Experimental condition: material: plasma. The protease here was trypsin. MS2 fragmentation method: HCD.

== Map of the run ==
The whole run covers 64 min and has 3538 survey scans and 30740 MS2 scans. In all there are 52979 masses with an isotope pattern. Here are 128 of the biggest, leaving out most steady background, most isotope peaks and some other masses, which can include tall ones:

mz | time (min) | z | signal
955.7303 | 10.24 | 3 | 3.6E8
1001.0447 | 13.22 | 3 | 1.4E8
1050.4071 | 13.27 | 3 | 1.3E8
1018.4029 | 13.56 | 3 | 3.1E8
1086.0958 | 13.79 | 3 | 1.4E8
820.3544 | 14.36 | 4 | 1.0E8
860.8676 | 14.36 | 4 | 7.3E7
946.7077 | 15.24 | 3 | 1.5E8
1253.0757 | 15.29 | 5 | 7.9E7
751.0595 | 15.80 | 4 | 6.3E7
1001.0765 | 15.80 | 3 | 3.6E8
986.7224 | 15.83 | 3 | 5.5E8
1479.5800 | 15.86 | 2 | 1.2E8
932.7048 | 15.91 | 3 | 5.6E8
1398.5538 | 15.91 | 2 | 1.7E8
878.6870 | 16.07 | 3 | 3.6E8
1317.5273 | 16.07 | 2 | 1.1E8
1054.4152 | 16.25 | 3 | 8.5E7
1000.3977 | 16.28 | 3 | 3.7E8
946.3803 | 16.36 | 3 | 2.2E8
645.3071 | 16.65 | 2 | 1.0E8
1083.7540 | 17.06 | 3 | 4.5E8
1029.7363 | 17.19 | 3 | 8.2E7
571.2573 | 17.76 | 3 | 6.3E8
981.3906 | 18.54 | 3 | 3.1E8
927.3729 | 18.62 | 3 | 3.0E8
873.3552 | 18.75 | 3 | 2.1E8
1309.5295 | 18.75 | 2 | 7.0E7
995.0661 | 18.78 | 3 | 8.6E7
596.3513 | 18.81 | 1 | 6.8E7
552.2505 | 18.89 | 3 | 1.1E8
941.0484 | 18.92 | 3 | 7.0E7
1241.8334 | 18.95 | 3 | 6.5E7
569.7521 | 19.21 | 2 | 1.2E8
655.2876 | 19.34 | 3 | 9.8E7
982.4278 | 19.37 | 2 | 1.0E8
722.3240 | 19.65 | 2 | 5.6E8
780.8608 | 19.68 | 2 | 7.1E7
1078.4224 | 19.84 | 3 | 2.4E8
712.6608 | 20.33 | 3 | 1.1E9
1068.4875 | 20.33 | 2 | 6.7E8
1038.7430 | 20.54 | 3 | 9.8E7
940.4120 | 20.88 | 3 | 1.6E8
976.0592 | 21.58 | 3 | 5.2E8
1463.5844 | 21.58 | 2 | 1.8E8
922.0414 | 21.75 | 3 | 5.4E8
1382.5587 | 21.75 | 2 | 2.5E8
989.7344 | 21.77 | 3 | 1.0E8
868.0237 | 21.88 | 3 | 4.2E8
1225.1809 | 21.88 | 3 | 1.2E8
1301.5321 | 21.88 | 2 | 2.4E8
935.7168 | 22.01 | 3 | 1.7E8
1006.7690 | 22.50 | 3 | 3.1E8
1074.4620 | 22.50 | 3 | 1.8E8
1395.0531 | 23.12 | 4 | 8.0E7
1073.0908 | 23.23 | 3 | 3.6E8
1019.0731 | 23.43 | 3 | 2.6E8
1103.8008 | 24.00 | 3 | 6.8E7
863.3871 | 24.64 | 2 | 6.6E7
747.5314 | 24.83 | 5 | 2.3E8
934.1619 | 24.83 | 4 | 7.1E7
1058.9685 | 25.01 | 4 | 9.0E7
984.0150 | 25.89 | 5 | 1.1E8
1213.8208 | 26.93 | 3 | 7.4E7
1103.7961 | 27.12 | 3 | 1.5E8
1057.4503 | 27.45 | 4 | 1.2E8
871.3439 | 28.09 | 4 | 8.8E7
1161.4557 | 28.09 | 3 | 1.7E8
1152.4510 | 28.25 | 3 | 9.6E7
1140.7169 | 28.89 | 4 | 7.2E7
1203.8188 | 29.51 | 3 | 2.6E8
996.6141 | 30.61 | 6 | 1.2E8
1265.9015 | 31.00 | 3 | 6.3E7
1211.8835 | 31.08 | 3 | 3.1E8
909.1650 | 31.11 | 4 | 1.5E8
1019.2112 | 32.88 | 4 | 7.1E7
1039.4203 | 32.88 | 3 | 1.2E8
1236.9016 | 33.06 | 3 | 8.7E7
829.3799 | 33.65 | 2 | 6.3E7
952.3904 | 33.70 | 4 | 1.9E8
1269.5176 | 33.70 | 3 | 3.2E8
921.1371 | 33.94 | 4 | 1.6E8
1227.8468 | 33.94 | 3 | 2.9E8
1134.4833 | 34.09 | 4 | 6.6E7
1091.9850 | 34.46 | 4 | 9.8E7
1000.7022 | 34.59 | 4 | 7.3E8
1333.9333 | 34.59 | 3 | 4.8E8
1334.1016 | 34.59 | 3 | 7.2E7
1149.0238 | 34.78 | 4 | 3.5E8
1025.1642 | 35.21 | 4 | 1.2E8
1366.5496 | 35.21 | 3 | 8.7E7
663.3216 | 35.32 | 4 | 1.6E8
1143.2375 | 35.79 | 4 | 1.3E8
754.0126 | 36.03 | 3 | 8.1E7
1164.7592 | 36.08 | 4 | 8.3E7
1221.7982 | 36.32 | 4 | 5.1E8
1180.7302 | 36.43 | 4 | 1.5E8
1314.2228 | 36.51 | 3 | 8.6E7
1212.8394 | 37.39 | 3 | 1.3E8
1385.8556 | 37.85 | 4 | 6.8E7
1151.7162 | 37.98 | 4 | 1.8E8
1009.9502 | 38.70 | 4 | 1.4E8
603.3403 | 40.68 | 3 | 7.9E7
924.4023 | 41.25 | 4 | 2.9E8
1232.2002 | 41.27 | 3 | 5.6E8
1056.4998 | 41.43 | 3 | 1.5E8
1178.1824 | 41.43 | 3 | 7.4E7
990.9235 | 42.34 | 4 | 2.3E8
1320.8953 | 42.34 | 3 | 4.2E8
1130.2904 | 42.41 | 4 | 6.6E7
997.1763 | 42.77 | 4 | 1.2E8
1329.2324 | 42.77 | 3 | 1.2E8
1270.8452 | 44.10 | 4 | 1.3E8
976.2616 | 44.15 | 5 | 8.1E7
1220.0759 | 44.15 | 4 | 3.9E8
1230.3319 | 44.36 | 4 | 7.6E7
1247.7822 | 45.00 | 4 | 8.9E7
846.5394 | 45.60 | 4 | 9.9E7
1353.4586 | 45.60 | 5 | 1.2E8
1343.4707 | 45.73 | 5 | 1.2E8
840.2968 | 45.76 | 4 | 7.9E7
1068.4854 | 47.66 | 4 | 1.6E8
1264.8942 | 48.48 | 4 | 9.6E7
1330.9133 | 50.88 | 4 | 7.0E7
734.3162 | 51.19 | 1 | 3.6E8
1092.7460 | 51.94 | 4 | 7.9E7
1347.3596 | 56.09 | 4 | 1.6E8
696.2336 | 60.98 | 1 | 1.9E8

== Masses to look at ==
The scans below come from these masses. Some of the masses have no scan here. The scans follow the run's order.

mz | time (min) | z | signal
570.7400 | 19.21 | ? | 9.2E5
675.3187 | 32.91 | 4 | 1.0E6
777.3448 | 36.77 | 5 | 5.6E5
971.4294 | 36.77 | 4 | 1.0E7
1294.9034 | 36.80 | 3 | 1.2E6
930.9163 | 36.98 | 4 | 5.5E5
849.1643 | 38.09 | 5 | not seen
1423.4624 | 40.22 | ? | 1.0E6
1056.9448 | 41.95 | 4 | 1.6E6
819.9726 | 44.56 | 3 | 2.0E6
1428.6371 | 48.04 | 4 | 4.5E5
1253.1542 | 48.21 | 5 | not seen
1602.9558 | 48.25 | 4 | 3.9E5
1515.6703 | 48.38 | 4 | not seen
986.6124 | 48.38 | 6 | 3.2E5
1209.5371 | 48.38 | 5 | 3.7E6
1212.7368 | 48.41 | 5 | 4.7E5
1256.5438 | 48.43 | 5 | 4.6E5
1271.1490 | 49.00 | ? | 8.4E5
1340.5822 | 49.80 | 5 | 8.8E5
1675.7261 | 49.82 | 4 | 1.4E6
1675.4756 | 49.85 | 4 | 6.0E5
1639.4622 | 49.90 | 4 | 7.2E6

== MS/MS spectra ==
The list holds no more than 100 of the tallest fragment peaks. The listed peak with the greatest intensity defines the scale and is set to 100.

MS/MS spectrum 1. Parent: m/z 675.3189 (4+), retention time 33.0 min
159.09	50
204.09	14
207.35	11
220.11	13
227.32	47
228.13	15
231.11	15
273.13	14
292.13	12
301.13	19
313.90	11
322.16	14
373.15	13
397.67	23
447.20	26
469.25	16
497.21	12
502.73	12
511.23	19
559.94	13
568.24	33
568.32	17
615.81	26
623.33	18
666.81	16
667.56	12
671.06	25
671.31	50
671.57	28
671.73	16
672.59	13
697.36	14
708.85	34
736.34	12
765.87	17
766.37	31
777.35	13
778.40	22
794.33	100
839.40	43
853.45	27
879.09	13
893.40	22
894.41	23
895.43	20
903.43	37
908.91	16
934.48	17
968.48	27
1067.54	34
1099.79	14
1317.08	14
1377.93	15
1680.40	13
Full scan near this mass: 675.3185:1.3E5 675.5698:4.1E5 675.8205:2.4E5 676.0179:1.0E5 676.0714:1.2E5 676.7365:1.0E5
Suggested sequence: VSHEDPEVQFNWYVDGVEVHNAK 99%
Fragment annotation:
469.25	y4+
568.32	y5+ +V
697.36	y6+ +E
853.45	y8+ +GV
968.48	y9+ +D
1067.54	y10+ +V
615.81	y11++ +Y
708.85	y12++ +W
765.87	y13++ +N
839.40	y14++ +F
559.94	y14+++
903.43	y15++ +Q
568.24	b5+
794.33	b7+ +PE
397.67	b7++
893.40	b8+ +V
447.20	b8++
511.23	b9++ +Q
671.06	prec-NH3++++
228.13	int(VQ)
273.13	int(NW-CO)
301.13	int(NW)
159.09	immonium W
671.31	prec-NH3++++ isotope
671.57	prec-NH3++++ 2nd isotope
894.41	b8+ isotope

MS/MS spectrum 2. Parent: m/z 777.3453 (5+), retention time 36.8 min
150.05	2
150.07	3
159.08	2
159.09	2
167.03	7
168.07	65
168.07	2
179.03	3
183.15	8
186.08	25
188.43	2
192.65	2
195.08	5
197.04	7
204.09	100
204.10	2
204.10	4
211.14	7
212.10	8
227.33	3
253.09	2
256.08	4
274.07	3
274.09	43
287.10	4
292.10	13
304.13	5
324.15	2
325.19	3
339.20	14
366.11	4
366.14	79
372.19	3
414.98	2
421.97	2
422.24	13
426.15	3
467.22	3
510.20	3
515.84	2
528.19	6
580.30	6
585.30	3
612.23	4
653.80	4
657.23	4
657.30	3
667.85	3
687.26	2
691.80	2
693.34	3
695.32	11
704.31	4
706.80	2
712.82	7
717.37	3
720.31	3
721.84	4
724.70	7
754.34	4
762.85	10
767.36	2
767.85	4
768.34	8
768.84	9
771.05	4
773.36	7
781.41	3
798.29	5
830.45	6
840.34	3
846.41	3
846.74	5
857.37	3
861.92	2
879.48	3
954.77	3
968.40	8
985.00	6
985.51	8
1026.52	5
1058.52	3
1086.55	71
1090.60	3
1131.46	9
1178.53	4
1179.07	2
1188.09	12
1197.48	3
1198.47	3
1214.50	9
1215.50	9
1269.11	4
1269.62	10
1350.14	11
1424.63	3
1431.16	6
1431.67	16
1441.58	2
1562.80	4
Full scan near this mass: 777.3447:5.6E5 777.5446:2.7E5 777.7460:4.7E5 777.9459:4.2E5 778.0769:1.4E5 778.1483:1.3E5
Suggested sequence: TIHDLHLFIENIDFNK with an N-glycan of about 1914 Da, composition not settled 90%
Fragment annotation:
467.22	b4+
580.30	b5+ +L
717.37	b6+ +H
830.45	b7+ +L
1090.60	b9+ +FI
781.41	b13++
846.41	b14-NH3++
168.07	HexNAc-2H2O oxonium
186.08	HexNAc-H2O oxonium
204.09	HexNAc oxonium
274.09	NeuAc-H2O oxonium
292.10	NeuAc oxonium
366.14	HexHexNAc oxonium
528.19	Hex2HexNAc oxonium
657.23	HexHexNAcNeuAc oxonium
724.70	Y1+++
985.00	Y0++
1086.55	Y1++
1188.09	Y2++
1269.11	Y3++
1350.14	Y4++
1431.16	Y5++
253.09	int(HD)
985.51	Y0++ isotope
1269.62	Y3++ isotope
1431.67	Y5++ isotope

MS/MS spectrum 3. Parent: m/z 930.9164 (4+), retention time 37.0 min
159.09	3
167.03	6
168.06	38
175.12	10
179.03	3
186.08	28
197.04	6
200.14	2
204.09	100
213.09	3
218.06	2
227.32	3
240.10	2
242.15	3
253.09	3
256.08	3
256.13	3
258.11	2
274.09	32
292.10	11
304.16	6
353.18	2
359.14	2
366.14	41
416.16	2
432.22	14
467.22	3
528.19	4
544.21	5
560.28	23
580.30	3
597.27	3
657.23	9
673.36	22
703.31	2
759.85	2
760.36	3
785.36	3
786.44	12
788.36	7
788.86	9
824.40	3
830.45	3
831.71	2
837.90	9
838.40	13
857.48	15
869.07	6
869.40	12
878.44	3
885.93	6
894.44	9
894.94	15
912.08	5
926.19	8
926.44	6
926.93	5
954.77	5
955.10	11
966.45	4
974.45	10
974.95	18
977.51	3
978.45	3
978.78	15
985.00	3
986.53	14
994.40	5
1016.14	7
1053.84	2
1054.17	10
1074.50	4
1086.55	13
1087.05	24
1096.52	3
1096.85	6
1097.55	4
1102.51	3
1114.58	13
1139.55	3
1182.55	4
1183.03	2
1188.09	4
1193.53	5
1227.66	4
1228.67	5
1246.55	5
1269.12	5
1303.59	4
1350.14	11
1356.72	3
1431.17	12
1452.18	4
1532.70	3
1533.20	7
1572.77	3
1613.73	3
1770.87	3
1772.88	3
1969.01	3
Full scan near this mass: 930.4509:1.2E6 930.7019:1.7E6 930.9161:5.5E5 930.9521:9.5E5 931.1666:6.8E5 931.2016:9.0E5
Suggested sequence: TIHDLHLFIENIDFN[Glycan:HexNAc4Hex4NeuAc1]K 90%
Fragment annotation:
467.22	b4+
580.30	b5+ +L
830.45	b7+ +HL
977.51	b8+ +F
168.06	HexNAc-2H2O oxonium
186.08	HexNAc-H2O oxonium
204.09	HexNAc oxonium
274.09	NeuAc-H2O oxonium
292.10	NeuAc oxonium
366.14	HexHexNAc oxonium
528.19	Hex2HexNAc oxonium
657.23	HexHexNAcNeuAc oxonium
985.00	Y0++
1086.55	Y1++
1188.09	Y2++
1269.12	Y3++
1350.14	Y4++
1431.17	Y5++
1969.01	Y0+
1087.05	Y1++ isotope

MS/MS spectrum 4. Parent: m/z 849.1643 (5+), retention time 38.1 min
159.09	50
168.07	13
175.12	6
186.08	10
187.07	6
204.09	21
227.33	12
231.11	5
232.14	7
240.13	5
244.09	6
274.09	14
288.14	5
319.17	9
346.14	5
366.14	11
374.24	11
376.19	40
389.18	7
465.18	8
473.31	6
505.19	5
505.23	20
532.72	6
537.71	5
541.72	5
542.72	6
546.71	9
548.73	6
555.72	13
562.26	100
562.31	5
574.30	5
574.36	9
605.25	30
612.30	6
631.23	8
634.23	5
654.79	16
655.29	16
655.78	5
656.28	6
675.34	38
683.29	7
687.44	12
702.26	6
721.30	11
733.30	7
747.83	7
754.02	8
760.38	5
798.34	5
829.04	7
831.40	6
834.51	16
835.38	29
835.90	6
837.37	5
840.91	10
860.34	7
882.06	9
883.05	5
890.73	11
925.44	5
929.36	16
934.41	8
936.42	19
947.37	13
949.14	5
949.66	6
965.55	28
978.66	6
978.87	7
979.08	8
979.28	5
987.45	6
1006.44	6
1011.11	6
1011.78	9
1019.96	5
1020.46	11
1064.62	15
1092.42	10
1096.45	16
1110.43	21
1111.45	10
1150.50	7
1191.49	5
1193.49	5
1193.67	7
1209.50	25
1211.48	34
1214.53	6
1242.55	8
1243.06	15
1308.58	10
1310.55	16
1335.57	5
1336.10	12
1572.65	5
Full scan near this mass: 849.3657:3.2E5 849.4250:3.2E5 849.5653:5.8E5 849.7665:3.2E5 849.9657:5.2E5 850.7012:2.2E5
Suggested sequence: C[Carbamidomethyl]FDHAAGTSYVVGETWEKPYQGWMMVDC[Carbamidomethyl]TC[Carbamidomethyl]LGEGSGR 99%
Fragment annotation:
175.12	y1+ +R
232.14	y2+ +G
319.17	y3+ +S
376.19	y4+ +G
505.23	y5+ +E
562.26	y6+ +G
675.34	y7+ +L
835.38	y8+ +C[Carbamidomethyl]
936.42	y9+ +T
1096.45	y10+ +C[Carbamidomethyl]
548.73	y10++
1211.48	y11+ +D
1310.55	y12+ +V
655.78	y12++
721.30	y13++ +M
1572.65	y14+ +M
883.05	y22+++
1011.78	y26+++
631.23	b5+
702.26	b6+ +A
860.34	b8+ +GT
947.37	b9+ +S
1110.43	b10+ +Y
555.72	b10++
1209.50	b11+ +V
605.25	b11++
1308.58	b12+ +V
654.79	b12++
683.29	b13++ +G
747.83	b14++ +E
798.34	b15++ +T
1019.96	b18++ +WEK
1242.55	b22++
1335.57	b23++ +W
890.73	b23+++
934.41	b24+++ +M
1011.11	b26+++ +MV
1193.49	y11-H2O+
929.36	b9-H2O+
465.18	b9-H2O++
1092.42	b10-H2O+
546.71	b10-H2O++
1191.49	b11-H2O+
187.07	int(GE)
231.11	int(MV)
244.09	int(GEG)
288.14	int(TW)
346.14	int(MVD)
389.18	int(PYQ)
159.09	immonium W
655.29	b12++ isotope
656.28	y12++ isotope
1020.46	b18++ isotope
1243.06	b22++ isotope

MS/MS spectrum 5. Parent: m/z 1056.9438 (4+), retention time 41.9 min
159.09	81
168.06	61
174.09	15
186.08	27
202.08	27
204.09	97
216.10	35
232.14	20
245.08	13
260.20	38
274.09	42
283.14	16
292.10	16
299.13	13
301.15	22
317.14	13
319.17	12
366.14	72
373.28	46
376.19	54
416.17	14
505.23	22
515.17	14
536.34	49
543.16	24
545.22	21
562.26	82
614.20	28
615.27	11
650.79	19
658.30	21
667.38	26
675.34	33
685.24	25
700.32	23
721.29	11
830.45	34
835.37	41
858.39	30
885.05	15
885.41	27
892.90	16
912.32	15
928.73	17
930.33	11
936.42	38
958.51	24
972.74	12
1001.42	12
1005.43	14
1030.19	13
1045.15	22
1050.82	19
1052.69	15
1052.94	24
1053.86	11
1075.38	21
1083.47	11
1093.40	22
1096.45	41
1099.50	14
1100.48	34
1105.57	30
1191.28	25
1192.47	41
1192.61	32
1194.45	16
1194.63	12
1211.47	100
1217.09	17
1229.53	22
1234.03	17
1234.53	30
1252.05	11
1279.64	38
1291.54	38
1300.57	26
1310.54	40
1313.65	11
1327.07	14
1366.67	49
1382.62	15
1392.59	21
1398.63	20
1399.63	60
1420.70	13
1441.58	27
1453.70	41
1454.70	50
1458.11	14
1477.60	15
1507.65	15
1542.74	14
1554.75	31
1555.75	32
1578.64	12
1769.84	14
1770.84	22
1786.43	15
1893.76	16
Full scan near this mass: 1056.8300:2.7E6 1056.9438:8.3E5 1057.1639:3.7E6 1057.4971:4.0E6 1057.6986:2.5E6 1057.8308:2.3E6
Against scan 4, the neutral mass is about 17.04 Da lighter. The peaks in common include scan 4's y6+, y7+, y8+, y9+, y10+, y11+, y12+ and y13++. Shifted by that mass: that scan's b5+ to 614.20, b6+ to 685.24, b9+ to 930.33, b10+ to 1093.40, b11+ to 1192.47.
Suggested sequence: C[Pyro-carbamidomethyl]FDHAAGTSYVVGETWEKPYQGWMMVDC[Carbamidomethyl]TC[Carbamidomethyl]LGEGSGR 70%
Fragment annotation:
232.14	y2+ +GR
319.17	y3+ +S
376.19	y4+ +G
505.23	y5+ +E
562.26	y6+ +G
675.34	y7+ +L
835.37	y8+ +C[Carbamidomethyl]
936.42	y9+ +T
1096.45	y10+ +C[Carbamidomethyl]
1211.47	y11+ +D
1310.54	y12+ +V
1441.58	y13+ +M
721.29	y13++
543.16	b4+
614.20	b5+ +A
685.24	b6+ +A
930.33	b9+ +GTS
1093.40	b10+ +Y
1192.47	b11+ +V
1291.54	b12+ +V
1477.60	b14+ +GE
1578.64	b15+ +T
1893.76	b17+ +WE
1234.03	b22++
1327.07	b23++ +W
885.05	b23+++
1392.59	b24++ +M
928.73	b24+++
1458.11	b25++ +M
1507.65	b26++ +V
1005.43	b26+++
1194.45	y11-NH3+
912.32	b9-H2O+
1075.38	b10-H2O+
515.17	a4+
1052.69	prec-NH3++++
202.08	int(GSG)
301.15	int(AAGT)
317.14	int(AGTS)
159.09	immonium W
1052.94	prec-NH3++++ isotope
1234.53	b22++ isotope

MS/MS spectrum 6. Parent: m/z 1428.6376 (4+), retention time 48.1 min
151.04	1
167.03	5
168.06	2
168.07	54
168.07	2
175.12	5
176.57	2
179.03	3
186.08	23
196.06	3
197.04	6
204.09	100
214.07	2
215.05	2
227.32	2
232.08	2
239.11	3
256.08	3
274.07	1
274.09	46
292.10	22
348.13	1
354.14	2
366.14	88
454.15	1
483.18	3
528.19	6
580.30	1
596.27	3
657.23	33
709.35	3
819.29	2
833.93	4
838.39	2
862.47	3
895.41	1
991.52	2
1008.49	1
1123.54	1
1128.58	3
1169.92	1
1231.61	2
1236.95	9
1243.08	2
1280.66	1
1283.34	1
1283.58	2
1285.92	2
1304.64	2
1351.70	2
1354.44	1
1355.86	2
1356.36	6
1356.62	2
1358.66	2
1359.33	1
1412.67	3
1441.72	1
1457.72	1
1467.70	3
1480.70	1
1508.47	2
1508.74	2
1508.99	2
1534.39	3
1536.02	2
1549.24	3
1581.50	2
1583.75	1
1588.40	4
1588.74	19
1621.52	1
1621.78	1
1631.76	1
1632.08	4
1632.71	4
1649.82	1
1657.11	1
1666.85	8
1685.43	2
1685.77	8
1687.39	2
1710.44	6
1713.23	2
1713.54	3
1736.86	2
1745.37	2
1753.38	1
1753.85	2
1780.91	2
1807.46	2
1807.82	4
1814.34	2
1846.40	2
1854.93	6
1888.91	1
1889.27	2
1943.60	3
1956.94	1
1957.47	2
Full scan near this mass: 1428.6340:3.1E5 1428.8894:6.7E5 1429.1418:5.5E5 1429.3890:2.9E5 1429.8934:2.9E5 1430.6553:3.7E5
Suggested sequence: unidentified

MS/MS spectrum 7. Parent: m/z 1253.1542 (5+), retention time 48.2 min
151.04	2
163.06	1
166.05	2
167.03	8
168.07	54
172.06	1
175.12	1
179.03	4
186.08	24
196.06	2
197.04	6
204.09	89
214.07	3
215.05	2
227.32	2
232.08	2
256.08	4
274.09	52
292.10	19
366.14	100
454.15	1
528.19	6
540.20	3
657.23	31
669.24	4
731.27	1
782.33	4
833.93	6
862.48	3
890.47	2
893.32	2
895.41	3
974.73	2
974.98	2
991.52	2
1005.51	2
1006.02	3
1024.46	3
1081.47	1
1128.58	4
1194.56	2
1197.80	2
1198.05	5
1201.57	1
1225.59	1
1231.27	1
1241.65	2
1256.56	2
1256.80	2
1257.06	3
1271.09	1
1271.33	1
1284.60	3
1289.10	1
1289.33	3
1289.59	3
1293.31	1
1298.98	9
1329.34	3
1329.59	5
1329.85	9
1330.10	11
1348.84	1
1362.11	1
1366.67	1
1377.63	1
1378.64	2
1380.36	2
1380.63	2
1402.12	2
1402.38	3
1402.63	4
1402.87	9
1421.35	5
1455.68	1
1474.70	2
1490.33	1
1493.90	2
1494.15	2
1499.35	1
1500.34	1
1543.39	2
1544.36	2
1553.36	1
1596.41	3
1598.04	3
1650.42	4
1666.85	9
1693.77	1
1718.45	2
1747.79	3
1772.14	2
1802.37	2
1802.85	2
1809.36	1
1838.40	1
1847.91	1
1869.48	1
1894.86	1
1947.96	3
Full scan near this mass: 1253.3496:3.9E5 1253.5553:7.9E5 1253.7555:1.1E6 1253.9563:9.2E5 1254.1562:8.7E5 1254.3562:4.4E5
Suggested sequence: ADTHDEILEGLNFN[Glycan:HexNAc5Hex6NeuAc2]LTEIPEAQIHEGFQELLR 90%
Fragment annotation:
175.12	y1+ +R
862.48	y7+
991.52	y8+ +E
1128.58	y9+ +H
1666.85	y14+
833.93	y14++
890.47	y15++ +I
1005.51	y17++ +TE
540.20	b5+
669.24	b6+ +E
782.33	b7+ +I
895.41	b8+ +L
1024.46	b9+ +E
1081.47	b10+ +G
1194.56	b11+ +L
1455.68	b13+ +NF
1802.37	y31-NH3++
1894.86	b17-H2O+
168.07	HexNAc-2H2O oxonium
186.08	HexNAc-H2O oxonium
204.09	HexNAc oxonium
274.09	NeuAc-H2O oxonium
292.10	NeuAc oxonium
366.14	HexHexNAc oxonium
528.19	Hex2HexNAc oxonium
657.23	HexHexNAcNeuAc oxonium
1231.27	Y0+++
1298.98	Y1+++
1366.67	Y2+++
1474.70	Y4+++
1947.96	Y1++
1006.02	y17++ isotope

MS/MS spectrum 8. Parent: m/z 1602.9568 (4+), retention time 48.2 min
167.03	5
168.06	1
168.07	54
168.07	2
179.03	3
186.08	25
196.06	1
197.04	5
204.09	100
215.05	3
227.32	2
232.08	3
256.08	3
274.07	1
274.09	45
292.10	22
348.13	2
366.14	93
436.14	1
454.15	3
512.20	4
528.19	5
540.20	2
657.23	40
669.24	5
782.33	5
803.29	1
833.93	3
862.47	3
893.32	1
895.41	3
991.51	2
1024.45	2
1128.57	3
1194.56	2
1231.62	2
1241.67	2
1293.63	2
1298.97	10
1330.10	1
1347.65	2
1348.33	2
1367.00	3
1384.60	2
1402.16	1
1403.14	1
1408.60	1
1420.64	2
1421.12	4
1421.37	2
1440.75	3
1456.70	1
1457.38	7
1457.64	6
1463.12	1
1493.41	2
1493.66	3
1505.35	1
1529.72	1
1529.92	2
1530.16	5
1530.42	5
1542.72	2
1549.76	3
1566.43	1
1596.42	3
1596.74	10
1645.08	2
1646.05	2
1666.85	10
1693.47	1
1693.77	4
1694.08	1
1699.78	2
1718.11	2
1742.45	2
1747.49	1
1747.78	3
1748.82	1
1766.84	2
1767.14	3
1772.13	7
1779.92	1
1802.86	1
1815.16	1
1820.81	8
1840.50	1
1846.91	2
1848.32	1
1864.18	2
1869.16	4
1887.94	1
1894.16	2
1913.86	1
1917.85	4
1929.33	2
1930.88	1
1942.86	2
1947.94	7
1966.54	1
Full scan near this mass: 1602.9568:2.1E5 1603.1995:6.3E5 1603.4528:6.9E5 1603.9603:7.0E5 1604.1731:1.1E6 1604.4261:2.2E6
Suggested sequence: ADTHDEILEGLNFN[Glycan:HexNAc5Hex6Fuc1NeuAc2]LTEIPEAQIHEGFQELLR selected as M+1 90%
Fragment annotation:
862.47	y7+
991.51	y8+ +E
1128.57	y9+ +H
1241.67	y10+ +I
1440.75	y12+ +AQ
1666.85	y14+ +PE
833.93	y14++
1779.92	y15+ +I
540.20	b5+
669.24	b6+ +E
782.33	b7+ +I
895.41	b8+ +L
1024.45	b9+ +E
1194.56	b11+ +GL
1766.84	b16-NH3+
168.07	HexNAc-2H2O oxonium
186.08	HexNAc-H2O oxonium
204.09	HexNAc oxonium
274.09	NeuAc-H2O oxonium
292.10	NeuAc oxonium
366.14	HexHexNAc oxonium
512.20	HexHexNAcFuc oxonium
528.19	Hex2HexNAc oxonium
657.23	HexHexNAcNeuAc oxonium
1298.97	Y1+++
1347.65	Y1+Fuc+++
1947.94	Y1++

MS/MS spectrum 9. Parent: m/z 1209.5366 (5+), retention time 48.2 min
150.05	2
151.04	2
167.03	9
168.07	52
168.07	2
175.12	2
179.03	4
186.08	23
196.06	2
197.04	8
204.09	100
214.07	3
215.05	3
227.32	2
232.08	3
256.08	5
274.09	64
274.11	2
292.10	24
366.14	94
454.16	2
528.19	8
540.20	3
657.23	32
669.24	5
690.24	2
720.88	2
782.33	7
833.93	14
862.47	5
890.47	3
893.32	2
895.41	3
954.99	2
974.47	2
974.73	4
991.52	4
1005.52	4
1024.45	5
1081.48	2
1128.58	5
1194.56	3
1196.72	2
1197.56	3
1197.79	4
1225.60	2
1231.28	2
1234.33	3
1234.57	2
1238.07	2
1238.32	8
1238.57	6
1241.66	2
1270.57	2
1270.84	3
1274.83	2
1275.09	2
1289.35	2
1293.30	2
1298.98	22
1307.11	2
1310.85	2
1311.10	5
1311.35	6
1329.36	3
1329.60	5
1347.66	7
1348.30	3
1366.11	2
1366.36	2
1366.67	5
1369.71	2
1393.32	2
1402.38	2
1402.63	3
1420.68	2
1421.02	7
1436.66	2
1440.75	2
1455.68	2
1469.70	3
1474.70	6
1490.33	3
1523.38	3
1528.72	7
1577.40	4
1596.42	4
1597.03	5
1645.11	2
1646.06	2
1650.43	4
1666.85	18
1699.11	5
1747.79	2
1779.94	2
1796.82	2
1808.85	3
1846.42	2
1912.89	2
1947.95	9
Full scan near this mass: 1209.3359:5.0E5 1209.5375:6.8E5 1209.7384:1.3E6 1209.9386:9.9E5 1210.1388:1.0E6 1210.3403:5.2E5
Suggested sequence: ADTHDEILEGLNFN[Glycan:HexNAc4Hex5Fuc1NeuAc2]LTEIPEAQIHEGFQELLR selected as M+1 90%
Fragment annotation:
175.12	y1+ +R
862.47	y7+
991.52	y8+ +E
1128.58	y9+ +H
1241.66	y10+ +I
1369.71	y11+ +Q
1440.75	y12+ +A
720.88	y12++
1666.85	y14+ +PE
833.93	y14++
1779.94	y15+ +I
890.47	y15++
954.99	y16++ +E
1005.52	y17++ +T
540.20	b5+
669.24	b6+ +E
782.33	b7+ +I
895.41	b8+ +L
1024.45	b9+ +E
1081.48	b10+ +G
1194.56	b11+ +L
1455.68	b13+ +NF
1912.89	b17+
168.07	HexNAc-2H2O oxonium
186.08	HexNAc-H2O oxonium
204.09	HexNAc oxonium
274.09	NeuAc-H2O oxonium
292.10	NeuAc oxonium
366.14	HexHexNAc oxonium
528.19	Hex2HexNAc oxonium
657.23	HexHexNAcNeuAc oxonium
1231.28	Y0+++
1298.98	Y1+++
1347.66	Y1+Fuc+++
1366.67	Y2+++
1420.68	Y3+++
1474.70	Y4+++
1528.72	Y5+++
1846.42	Y0++
1947.95	Y1++
1421.02	Y3+++ isotope

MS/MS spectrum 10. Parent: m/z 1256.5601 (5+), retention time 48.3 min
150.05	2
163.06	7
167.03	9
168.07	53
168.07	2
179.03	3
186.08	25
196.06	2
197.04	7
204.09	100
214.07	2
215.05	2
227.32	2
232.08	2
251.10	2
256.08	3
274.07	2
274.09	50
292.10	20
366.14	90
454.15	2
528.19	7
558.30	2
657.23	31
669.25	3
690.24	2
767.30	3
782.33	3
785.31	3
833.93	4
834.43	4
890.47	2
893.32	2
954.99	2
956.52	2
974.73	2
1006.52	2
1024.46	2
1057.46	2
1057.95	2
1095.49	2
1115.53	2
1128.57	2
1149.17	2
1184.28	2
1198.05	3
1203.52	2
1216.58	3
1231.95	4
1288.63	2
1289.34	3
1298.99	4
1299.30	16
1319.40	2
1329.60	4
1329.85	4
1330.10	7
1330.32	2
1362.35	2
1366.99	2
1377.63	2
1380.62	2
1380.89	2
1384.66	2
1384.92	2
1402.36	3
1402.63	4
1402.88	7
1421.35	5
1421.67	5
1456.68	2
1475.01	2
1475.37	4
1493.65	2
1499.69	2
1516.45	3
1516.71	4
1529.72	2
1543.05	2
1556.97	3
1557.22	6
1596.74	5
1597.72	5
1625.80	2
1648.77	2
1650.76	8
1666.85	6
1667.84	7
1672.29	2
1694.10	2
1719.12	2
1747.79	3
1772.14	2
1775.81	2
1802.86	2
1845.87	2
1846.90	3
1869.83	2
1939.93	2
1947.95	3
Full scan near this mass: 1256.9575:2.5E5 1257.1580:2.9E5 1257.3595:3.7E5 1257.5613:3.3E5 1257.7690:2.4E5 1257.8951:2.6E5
Suggested sequence: unidentified

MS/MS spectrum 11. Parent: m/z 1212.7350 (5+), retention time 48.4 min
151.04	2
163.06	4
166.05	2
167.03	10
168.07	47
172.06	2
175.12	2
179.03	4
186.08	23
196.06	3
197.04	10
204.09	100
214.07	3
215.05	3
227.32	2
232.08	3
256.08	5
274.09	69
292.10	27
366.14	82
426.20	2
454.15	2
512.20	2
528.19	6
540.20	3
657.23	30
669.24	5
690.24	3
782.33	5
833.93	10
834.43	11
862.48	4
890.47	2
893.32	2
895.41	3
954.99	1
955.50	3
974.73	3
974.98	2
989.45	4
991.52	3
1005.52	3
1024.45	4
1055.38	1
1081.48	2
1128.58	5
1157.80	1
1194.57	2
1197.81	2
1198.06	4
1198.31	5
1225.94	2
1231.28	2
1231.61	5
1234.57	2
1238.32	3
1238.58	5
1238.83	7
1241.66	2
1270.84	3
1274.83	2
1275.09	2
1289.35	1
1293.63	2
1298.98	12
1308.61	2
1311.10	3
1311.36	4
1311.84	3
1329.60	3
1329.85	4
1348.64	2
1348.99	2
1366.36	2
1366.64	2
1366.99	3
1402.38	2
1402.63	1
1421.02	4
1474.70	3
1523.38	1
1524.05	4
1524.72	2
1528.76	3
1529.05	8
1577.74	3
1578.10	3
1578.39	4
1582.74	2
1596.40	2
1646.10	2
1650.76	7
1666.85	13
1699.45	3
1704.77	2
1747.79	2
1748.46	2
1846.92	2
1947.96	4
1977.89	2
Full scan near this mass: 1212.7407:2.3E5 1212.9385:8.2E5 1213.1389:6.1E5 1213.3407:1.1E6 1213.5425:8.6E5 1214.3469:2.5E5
Suggested sequence: ADTHDEILEGLNFNLTEIPEAQIHEGFQELLR, glycosylated (about 2368 Da of glycan, composition uncertain) 90%
Fragment annotation:
175.12	y1+ +R
862.48	y7+
991.52	y8+ +E
1128.58	y9+ +H
1241.66	y10+ +I
1666.85	y14+
833.93	y14++
890.47	y15++ +I
954.99	y16++ +E
1005.52	y17++ +T
540.20	b5+
669.24	b6+ +E
782.33	b7+ +I
895.41	b8+ +L
1024.45	b9+ +E
1081.48	b10+ +G
1194.57	b11+ +L
1308.61	b12+ +N
168.07	HexNAc-2H2O oxonium
186.08	HexNAc-H2O oxonium
204.09	HexNAc oxonium
274.09	NeuAc-H2O oxonium
292.10	NeuAc oxonium
366.14	HexHexNAc oxonium
512.20	HexHexNAcFuc oxonium
528.19	Hex2HexNAc oxonium
657.23	HexHexNAcNeuAc oxonium
1231.28	Y0+++
1474.70	Y4+++
1947.96	Y1++
426.20	int(PEAQ)
834.43	y14++ isotope
955.50	y16++ isotope
1231.61	Y0+++ isotope

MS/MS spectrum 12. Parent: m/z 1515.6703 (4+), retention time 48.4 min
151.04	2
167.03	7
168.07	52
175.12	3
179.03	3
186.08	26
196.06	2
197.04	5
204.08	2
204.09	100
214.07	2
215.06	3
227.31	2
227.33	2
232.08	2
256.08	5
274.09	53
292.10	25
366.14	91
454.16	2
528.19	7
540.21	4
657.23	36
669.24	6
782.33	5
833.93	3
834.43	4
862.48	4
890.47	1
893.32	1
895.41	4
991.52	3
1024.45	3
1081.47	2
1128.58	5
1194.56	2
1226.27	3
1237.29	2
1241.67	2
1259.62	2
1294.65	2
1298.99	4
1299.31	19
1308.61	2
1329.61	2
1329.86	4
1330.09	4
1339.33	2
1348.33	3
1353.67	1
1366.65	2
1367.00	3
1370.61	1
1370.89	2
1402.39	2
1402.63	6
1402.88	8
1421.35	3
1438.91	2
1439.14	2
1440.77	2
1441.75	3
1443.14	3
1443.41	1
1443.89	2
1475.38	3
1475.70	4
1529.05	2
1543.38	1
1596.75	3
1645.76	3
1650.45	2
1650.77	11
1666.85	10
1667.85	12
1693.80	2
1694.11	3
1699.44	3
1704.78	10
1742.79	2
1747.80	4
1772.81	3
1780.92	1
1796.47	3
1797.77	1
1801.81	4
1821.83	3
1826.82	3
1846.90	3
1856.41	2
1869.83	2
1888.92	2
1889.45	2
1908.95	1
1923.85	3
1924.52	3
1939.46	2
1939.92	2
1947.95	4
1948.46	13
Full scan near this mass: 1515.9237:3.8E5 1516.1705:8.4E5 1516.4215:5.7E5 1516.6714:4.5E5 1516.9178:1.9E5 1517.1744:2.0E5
Suggested sequence: ADTHDEILEGLNFN[Glycan:HexNAc4Hex6NeuAc2]LTEIPEAQIHEGFQELLR selected as M+1 90%
Fragment annotation:
175.12	y1+ +R
862.48	y7+
991.52	y8+ +E
1128.58	y9+ +H
1241.67	y10+ +I
1440.77	y12+ +AQ
1666.85	y14+ +PE
833.93	y14++
890.47	y15++ +I
540.21	b5+
669.24	b6+ +E
782.33	b7+ +I
895.41	b8+ +L
1024.45	b9+ +E
1081.47	b10+ +G
1194.56	b11+ +L
1308.61	b12+ +N
1693.80	b30-H2O++
168.07	HexNAc-2H2O oxonium
186.08	HexNAc-H2O oxonium
204.09	HexNAc oxonium
274.09	NeuAc-H2O oxonium
292.10	NeuAc oxonium
366.14	HexHexNAc oxonium
528.19	Hex2HexNAc oxonium
657.23	HexHexNAcNeuAc oxonium
1366.65	Y2+++
1947.95	Y1++
834.43	y14++ isotope
1667.85	y14+ isotope
1948.46	Y1++ isotope

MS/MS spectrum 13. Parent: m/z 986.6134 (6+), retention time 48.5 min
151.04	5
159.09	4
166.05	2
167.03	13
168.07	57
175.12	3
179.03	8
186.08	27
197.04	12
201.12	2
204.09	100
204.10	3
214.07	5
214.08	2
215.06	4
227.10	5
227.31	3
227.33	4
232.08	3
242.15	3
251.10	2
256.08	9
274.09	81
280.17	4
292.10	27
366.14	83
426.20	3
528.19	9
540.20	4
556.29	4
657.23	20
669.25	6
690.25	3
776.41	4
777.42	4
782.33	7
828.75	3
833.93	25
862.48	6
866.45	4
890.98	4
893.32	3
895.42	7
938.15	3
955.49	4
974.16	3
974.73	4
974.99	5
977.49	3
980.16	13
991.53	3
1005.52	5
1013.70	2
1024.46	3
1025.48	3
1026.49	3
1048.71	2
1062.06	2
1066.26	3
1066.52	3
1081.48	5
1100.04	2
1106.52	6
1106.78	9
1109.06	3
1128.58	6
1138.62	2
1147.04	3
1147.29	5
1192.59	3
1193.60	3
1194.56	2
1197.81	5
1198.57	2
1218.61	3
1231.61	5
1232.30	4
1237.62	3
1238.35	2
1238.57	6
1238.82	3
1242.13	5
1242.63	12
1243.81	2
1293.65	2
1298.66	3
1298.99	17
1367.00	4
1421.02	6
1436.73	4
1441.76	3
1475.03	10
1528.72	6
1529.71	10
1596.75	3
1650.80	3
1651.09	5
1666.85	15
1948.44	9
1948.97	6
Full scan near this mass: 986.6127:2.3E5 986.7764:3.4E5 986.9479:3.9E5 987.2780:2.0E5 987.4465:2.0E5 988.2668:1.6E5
Suggested sequence: no peptide assigned

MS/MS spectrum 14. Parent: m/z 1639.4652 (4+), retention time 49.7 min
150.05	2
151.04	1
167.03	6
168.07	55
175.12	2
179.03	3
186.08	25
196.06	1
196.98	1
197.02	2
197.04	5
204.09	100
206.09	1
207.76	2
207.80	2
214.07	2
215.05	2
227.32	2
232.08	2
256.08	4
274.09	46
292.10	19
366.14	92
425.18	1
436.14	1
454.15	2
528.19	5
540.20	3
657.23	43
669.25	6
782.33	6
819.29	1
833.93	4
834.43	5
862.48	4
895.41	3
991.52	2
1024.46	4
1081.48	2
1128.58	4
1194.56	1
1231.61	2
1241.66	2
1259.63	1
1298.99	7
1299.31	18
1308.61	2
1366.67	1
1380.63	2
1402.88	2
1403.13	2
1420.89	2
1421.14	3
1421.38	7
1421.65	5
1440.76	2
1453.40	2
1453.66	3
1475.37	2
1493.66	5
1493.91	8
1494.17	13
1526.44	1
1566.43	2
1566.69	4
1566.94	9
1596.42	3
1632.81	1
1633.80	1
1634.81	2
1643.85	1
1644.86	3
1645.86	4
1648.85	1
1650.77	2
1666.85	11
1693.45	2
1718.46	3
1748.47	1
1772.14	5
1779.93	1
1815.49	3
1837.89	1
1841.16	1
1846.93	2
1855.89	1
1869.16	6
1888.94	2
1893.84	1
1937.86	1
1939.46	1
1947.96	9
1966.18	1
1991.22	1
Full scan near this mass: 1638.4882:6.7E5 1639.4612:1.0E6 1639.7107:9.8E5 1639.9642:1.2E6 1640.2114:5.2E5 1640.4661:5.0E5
Suggested sequence: ADTHDEILEGLNFN[Glycan:HexNAc5Hex6NeuAc3]LTEIPEAQIHEGFQELLR selected as M+2 90%
Fragment annotation:
175.12	y1+ +R
862.48	y7+
991.52	y8+ +E
1128.58	y9+ +H
1241.66	y10+ +I
1440.76	y12+ +AQ
1666.85	y14+ +PE
833.93	y14++
1779.93	y15+ +I
425.18	b4+
540.20	b5+ +D
669.25	b6+ +E
782.33	b7+ +I
895.41	b8+ +L
1024.46	b9+ +E
1081.48	b10+ +G
1194.56	b11+ +L
1308.61	b12+ +N
1648.85	y14-H2O+
168.07	HexNAc-2H2O oxonium
186.08	HexNAc-H2O oxonium
204.09	HexNAc oxonium
274.09	NeuAc-H2O oxonium
292.10	NeuAc oxonium
366.14	HexHexNAc oxonium
528.19	Hex2HexNAc oxonium
657.23	HexHexNAcNeuAc oxonium
1366.67	Y2+++
1947.96	Y1++
834.43	y14++ isotope

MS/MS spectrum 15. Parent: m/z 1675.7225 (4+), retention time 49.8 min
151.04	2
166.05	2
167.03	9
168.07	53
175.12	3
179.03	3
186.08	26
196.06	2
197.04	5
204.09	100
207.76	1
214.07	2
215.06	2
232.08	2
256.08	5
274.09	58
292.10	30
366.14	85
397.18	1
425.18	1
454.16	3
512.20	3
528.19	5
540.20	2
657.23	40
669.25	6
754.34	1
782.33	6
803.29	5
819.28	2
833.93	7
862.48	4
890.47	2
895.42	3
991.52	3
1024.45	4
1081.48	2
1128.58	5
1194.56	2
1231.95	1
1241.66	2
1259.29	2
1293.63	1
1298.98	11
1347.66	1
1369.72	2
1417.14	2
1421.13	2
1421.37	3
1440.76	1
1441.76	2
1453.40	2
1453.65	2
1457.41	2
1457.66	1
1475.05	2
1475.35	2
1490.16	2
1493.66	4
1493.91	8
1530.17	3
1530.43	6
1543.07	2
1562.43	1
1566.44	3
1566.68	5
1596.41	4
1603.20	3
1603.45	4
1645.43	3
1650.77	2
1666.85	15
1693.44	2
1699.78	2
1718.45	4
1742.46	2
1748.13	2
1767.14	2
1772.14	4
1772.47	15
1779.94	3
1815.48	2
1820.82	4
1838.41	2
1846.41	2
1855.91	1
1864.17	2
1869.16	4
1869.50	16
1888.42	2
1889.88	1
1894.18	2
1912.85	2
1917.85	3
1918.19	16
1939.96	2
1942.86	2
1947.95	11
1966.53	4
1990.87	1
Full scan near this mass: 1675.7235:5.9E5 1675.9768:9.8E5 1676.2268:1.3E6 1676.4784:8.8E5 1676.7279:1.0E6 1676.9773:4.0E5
Suggested sequence: ADTHDEILEGLNFN[Glycan:HexNAc5Hex6Fuc1NeuAc3]LTEIPEAQIHEGFQELLR selected as M+1 90%
Fragment annotation:
175.12	y1+ +R
862.48	y7+
991.52	y8+ +E
1128.58	y9+ +H
1241.66	y10+ +I
1369.72	y11+ +Q
1440.76	y12+ +A
1666.85	y14+ +PE
833.93	y14++
1779.94	y15+ +I
890.47	y15++
425.18	b4+
540.20	b5+ +D
669.25	b6+ +E
782.33	b7+ +I
895.42	b8+ +L
1024.45	b9+ +E
1081.48	b10+ +G
1194.56	b11+ +L
397.18	a4+
754.34	a7+
168.07	HexNAc-2H2O oxonium
186.08	HexNAc-H2O oxonium
204.09	HexNAc oxonium
274.09	NeuAc-H2O oxonium
292.10	NeuAc oxonium
366.14	HexHexNAc oxonium
512.20	HexHexNAcFuc oxonium
528.19	Hex2HexNAc oxonium
657.23	HexHexNAcNeuAc oxonium
1298.98	Y1+++
1347.66	Y1+Fuc+++
1846.41	Y0++
1947.95	Y1++
1441.76	y12+ isotope

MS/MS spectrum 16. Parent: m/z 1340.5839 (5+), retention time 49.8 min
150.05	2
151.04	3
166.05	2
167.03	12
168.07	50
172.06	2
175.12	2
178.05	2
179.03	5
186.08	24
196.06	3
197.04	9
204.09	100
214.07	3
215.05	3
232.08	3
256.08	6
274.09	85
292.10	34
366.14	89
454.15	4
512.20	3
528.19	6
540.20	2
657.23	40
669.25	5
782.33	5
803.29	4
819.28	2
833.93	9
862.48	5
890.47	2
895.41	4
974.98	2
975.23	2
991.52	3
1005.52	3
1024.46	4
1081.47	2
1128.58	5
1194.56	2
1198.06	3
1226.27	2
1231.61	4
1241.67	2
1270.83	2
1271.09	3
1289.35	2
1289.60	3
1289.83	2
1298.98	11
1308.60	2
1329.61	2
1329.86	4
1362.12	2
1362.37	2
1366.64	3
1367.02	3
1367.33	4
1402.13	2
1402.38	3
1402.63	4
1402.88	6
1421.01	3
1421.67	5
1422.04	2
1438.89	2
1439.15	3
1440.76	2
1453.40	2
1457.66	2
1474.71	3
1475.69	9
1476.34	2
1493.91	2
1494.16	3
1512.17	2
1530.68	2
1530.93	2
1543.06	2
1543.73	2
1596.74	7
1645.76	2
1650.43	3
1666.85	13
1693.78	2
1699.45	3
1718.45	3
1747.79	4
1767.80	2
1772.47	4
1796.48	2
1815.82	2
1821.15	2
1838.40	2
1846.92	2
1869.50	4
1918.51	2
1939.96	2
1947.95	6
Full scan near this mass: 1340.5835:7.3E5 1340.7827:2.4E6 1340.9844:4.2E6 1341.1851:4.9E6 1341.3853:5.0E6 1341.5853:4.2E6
Suggested sequence: ADTHDEILEGLNFN[Glycan:HexNAc5Hex6Fuc1NeuAc3]LTEIPEAQIHEGFQELLR 90%
Fragment annotation:
175.12	y1+ +R
862.48	y7+
991.52	y8+ +E
1128.58	y9+ +H
1241.67	y10+ +I
1440.76	y12+ +AQ
1666.85	y14+ +PE
833.93	y14++
890.47	y15++ +I
1005.52	y17++ +TE
540.20	b5+
669.25	b6+ +E
782.33	b7+ +I
895.41	b8+ +L
1024.46	b9+ +E
1081.47	b10+ +G
1194.56	b11+ +L
1308.60	b12+ +N
168.07	HexNAc-2H2O oxonium
186.08	HexNAc-H2O oxonium
204.09	HexNAc oxonium
274.09	NeuAc-H2O oxonium
292.10	NeuAc oxonium
366.14	HexHexNAc oxonium
512.20	HexHexNAcFuc oxonium
528.19	Hex2HexNAc oxonium
657.23	HexHexNAcNeuAc oxonium
1298.98	Y1+++
1474.71	Y4+++
1947.95	Y1++

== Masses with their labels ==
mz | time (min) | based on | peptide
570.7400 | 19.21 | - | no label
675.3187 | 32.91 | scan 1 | VSHEDPEVQFNWYVDGVEVHNAK
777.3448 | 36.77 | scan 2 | TIHDLHLFIENIDFNK with an N-glycan of about 1914 Da, composition not settled
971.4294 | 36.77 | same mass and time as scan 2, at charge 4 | TIHDLHLFIENIDFNK carrying about 1914 Da of N-glycan of unsettled composition
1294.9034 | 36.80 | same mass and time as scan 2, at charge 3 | TIHDLHLFIENIDFNK plus an N-glycan near 1914 Da; its composition is open
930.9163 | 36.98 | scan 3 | TIHDLHLFIENIDFN[Glycan:HexNAc4Hex4NeuAc1]K
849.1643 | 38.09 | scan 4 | C[Carbamidomethyl]FDHAAGTSYVVGETWEKPYQGWMMVDC[Carbamidomethyl]TC[Carbamidomethyl]LGEGSGR
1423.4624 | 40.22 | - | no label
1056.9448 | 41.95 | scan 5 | C[Pyro-carbamidomethyl]FDHAAGTSYVVGETWEKPYQGWMMVDC[Carbamidomethyl]TC[Carbamidomethyl]LGEGSGR (uncertain)
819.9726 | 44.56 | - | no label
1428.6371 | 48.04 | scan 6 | no label
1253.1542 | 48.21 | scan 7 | ADTHDEILEGLNFN[Glycan:HexNAc5Hex6NeuAc2]LTEIPEAQIHEGFQELLR
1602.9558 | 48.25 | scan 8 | ADTHDEILEGLNFN[Glycan:HexNAc5Hex6Fuc1NeuAc2]LTEIPEAQIHEGFQELLR selected as M+1
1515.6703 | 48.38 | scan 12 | ADTHDEILEGLNFN[Glycan:HexNAc4Hex6NeuAc2]LTEIPEAQIHEGFQELLR selected as M+1
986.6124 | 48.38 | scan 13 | no label
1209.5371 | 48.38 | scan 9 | ADTHDEILEGLNFN[Glycan:HexNAc4Hex5Fuc1NeuAc2]LTEIPEAQIHEGFQELLR selected as M+1
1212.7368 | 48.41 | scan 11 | ADTHDEILEGLNFNLTEIPEAQIHEGFQELLR with an N-glycan of about 2368 Da, composition not settled
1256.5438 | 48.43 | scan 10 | no label
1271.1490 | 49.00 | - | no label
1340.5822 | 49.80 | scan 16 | ADTHDEILEGLNFN[Glycan:HexNAc5Hex6Fuc1NeuAc3]LTEIPEAQIHEGFQELLR
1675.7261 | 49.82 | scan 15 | ADTHDEILEGLNFN[Glycan:HexNAc5Hex6Fuc1NeuAc3]LTEIPEAQIHEGFQELLR selected as M+1
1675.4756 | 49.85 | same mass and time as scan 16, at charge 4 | ADTHDEILEGLNFN[Glycan:HexNAc5Hex6Fuc1NeuAc3]LTEIPEAQIHEGFQELLR
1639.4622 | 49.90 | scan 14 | ADTHDEILEGLNFN[Glycan:HexNAc5Hex6NeuAc3]LTEIPEAQIHEGFQELLR selected as M+2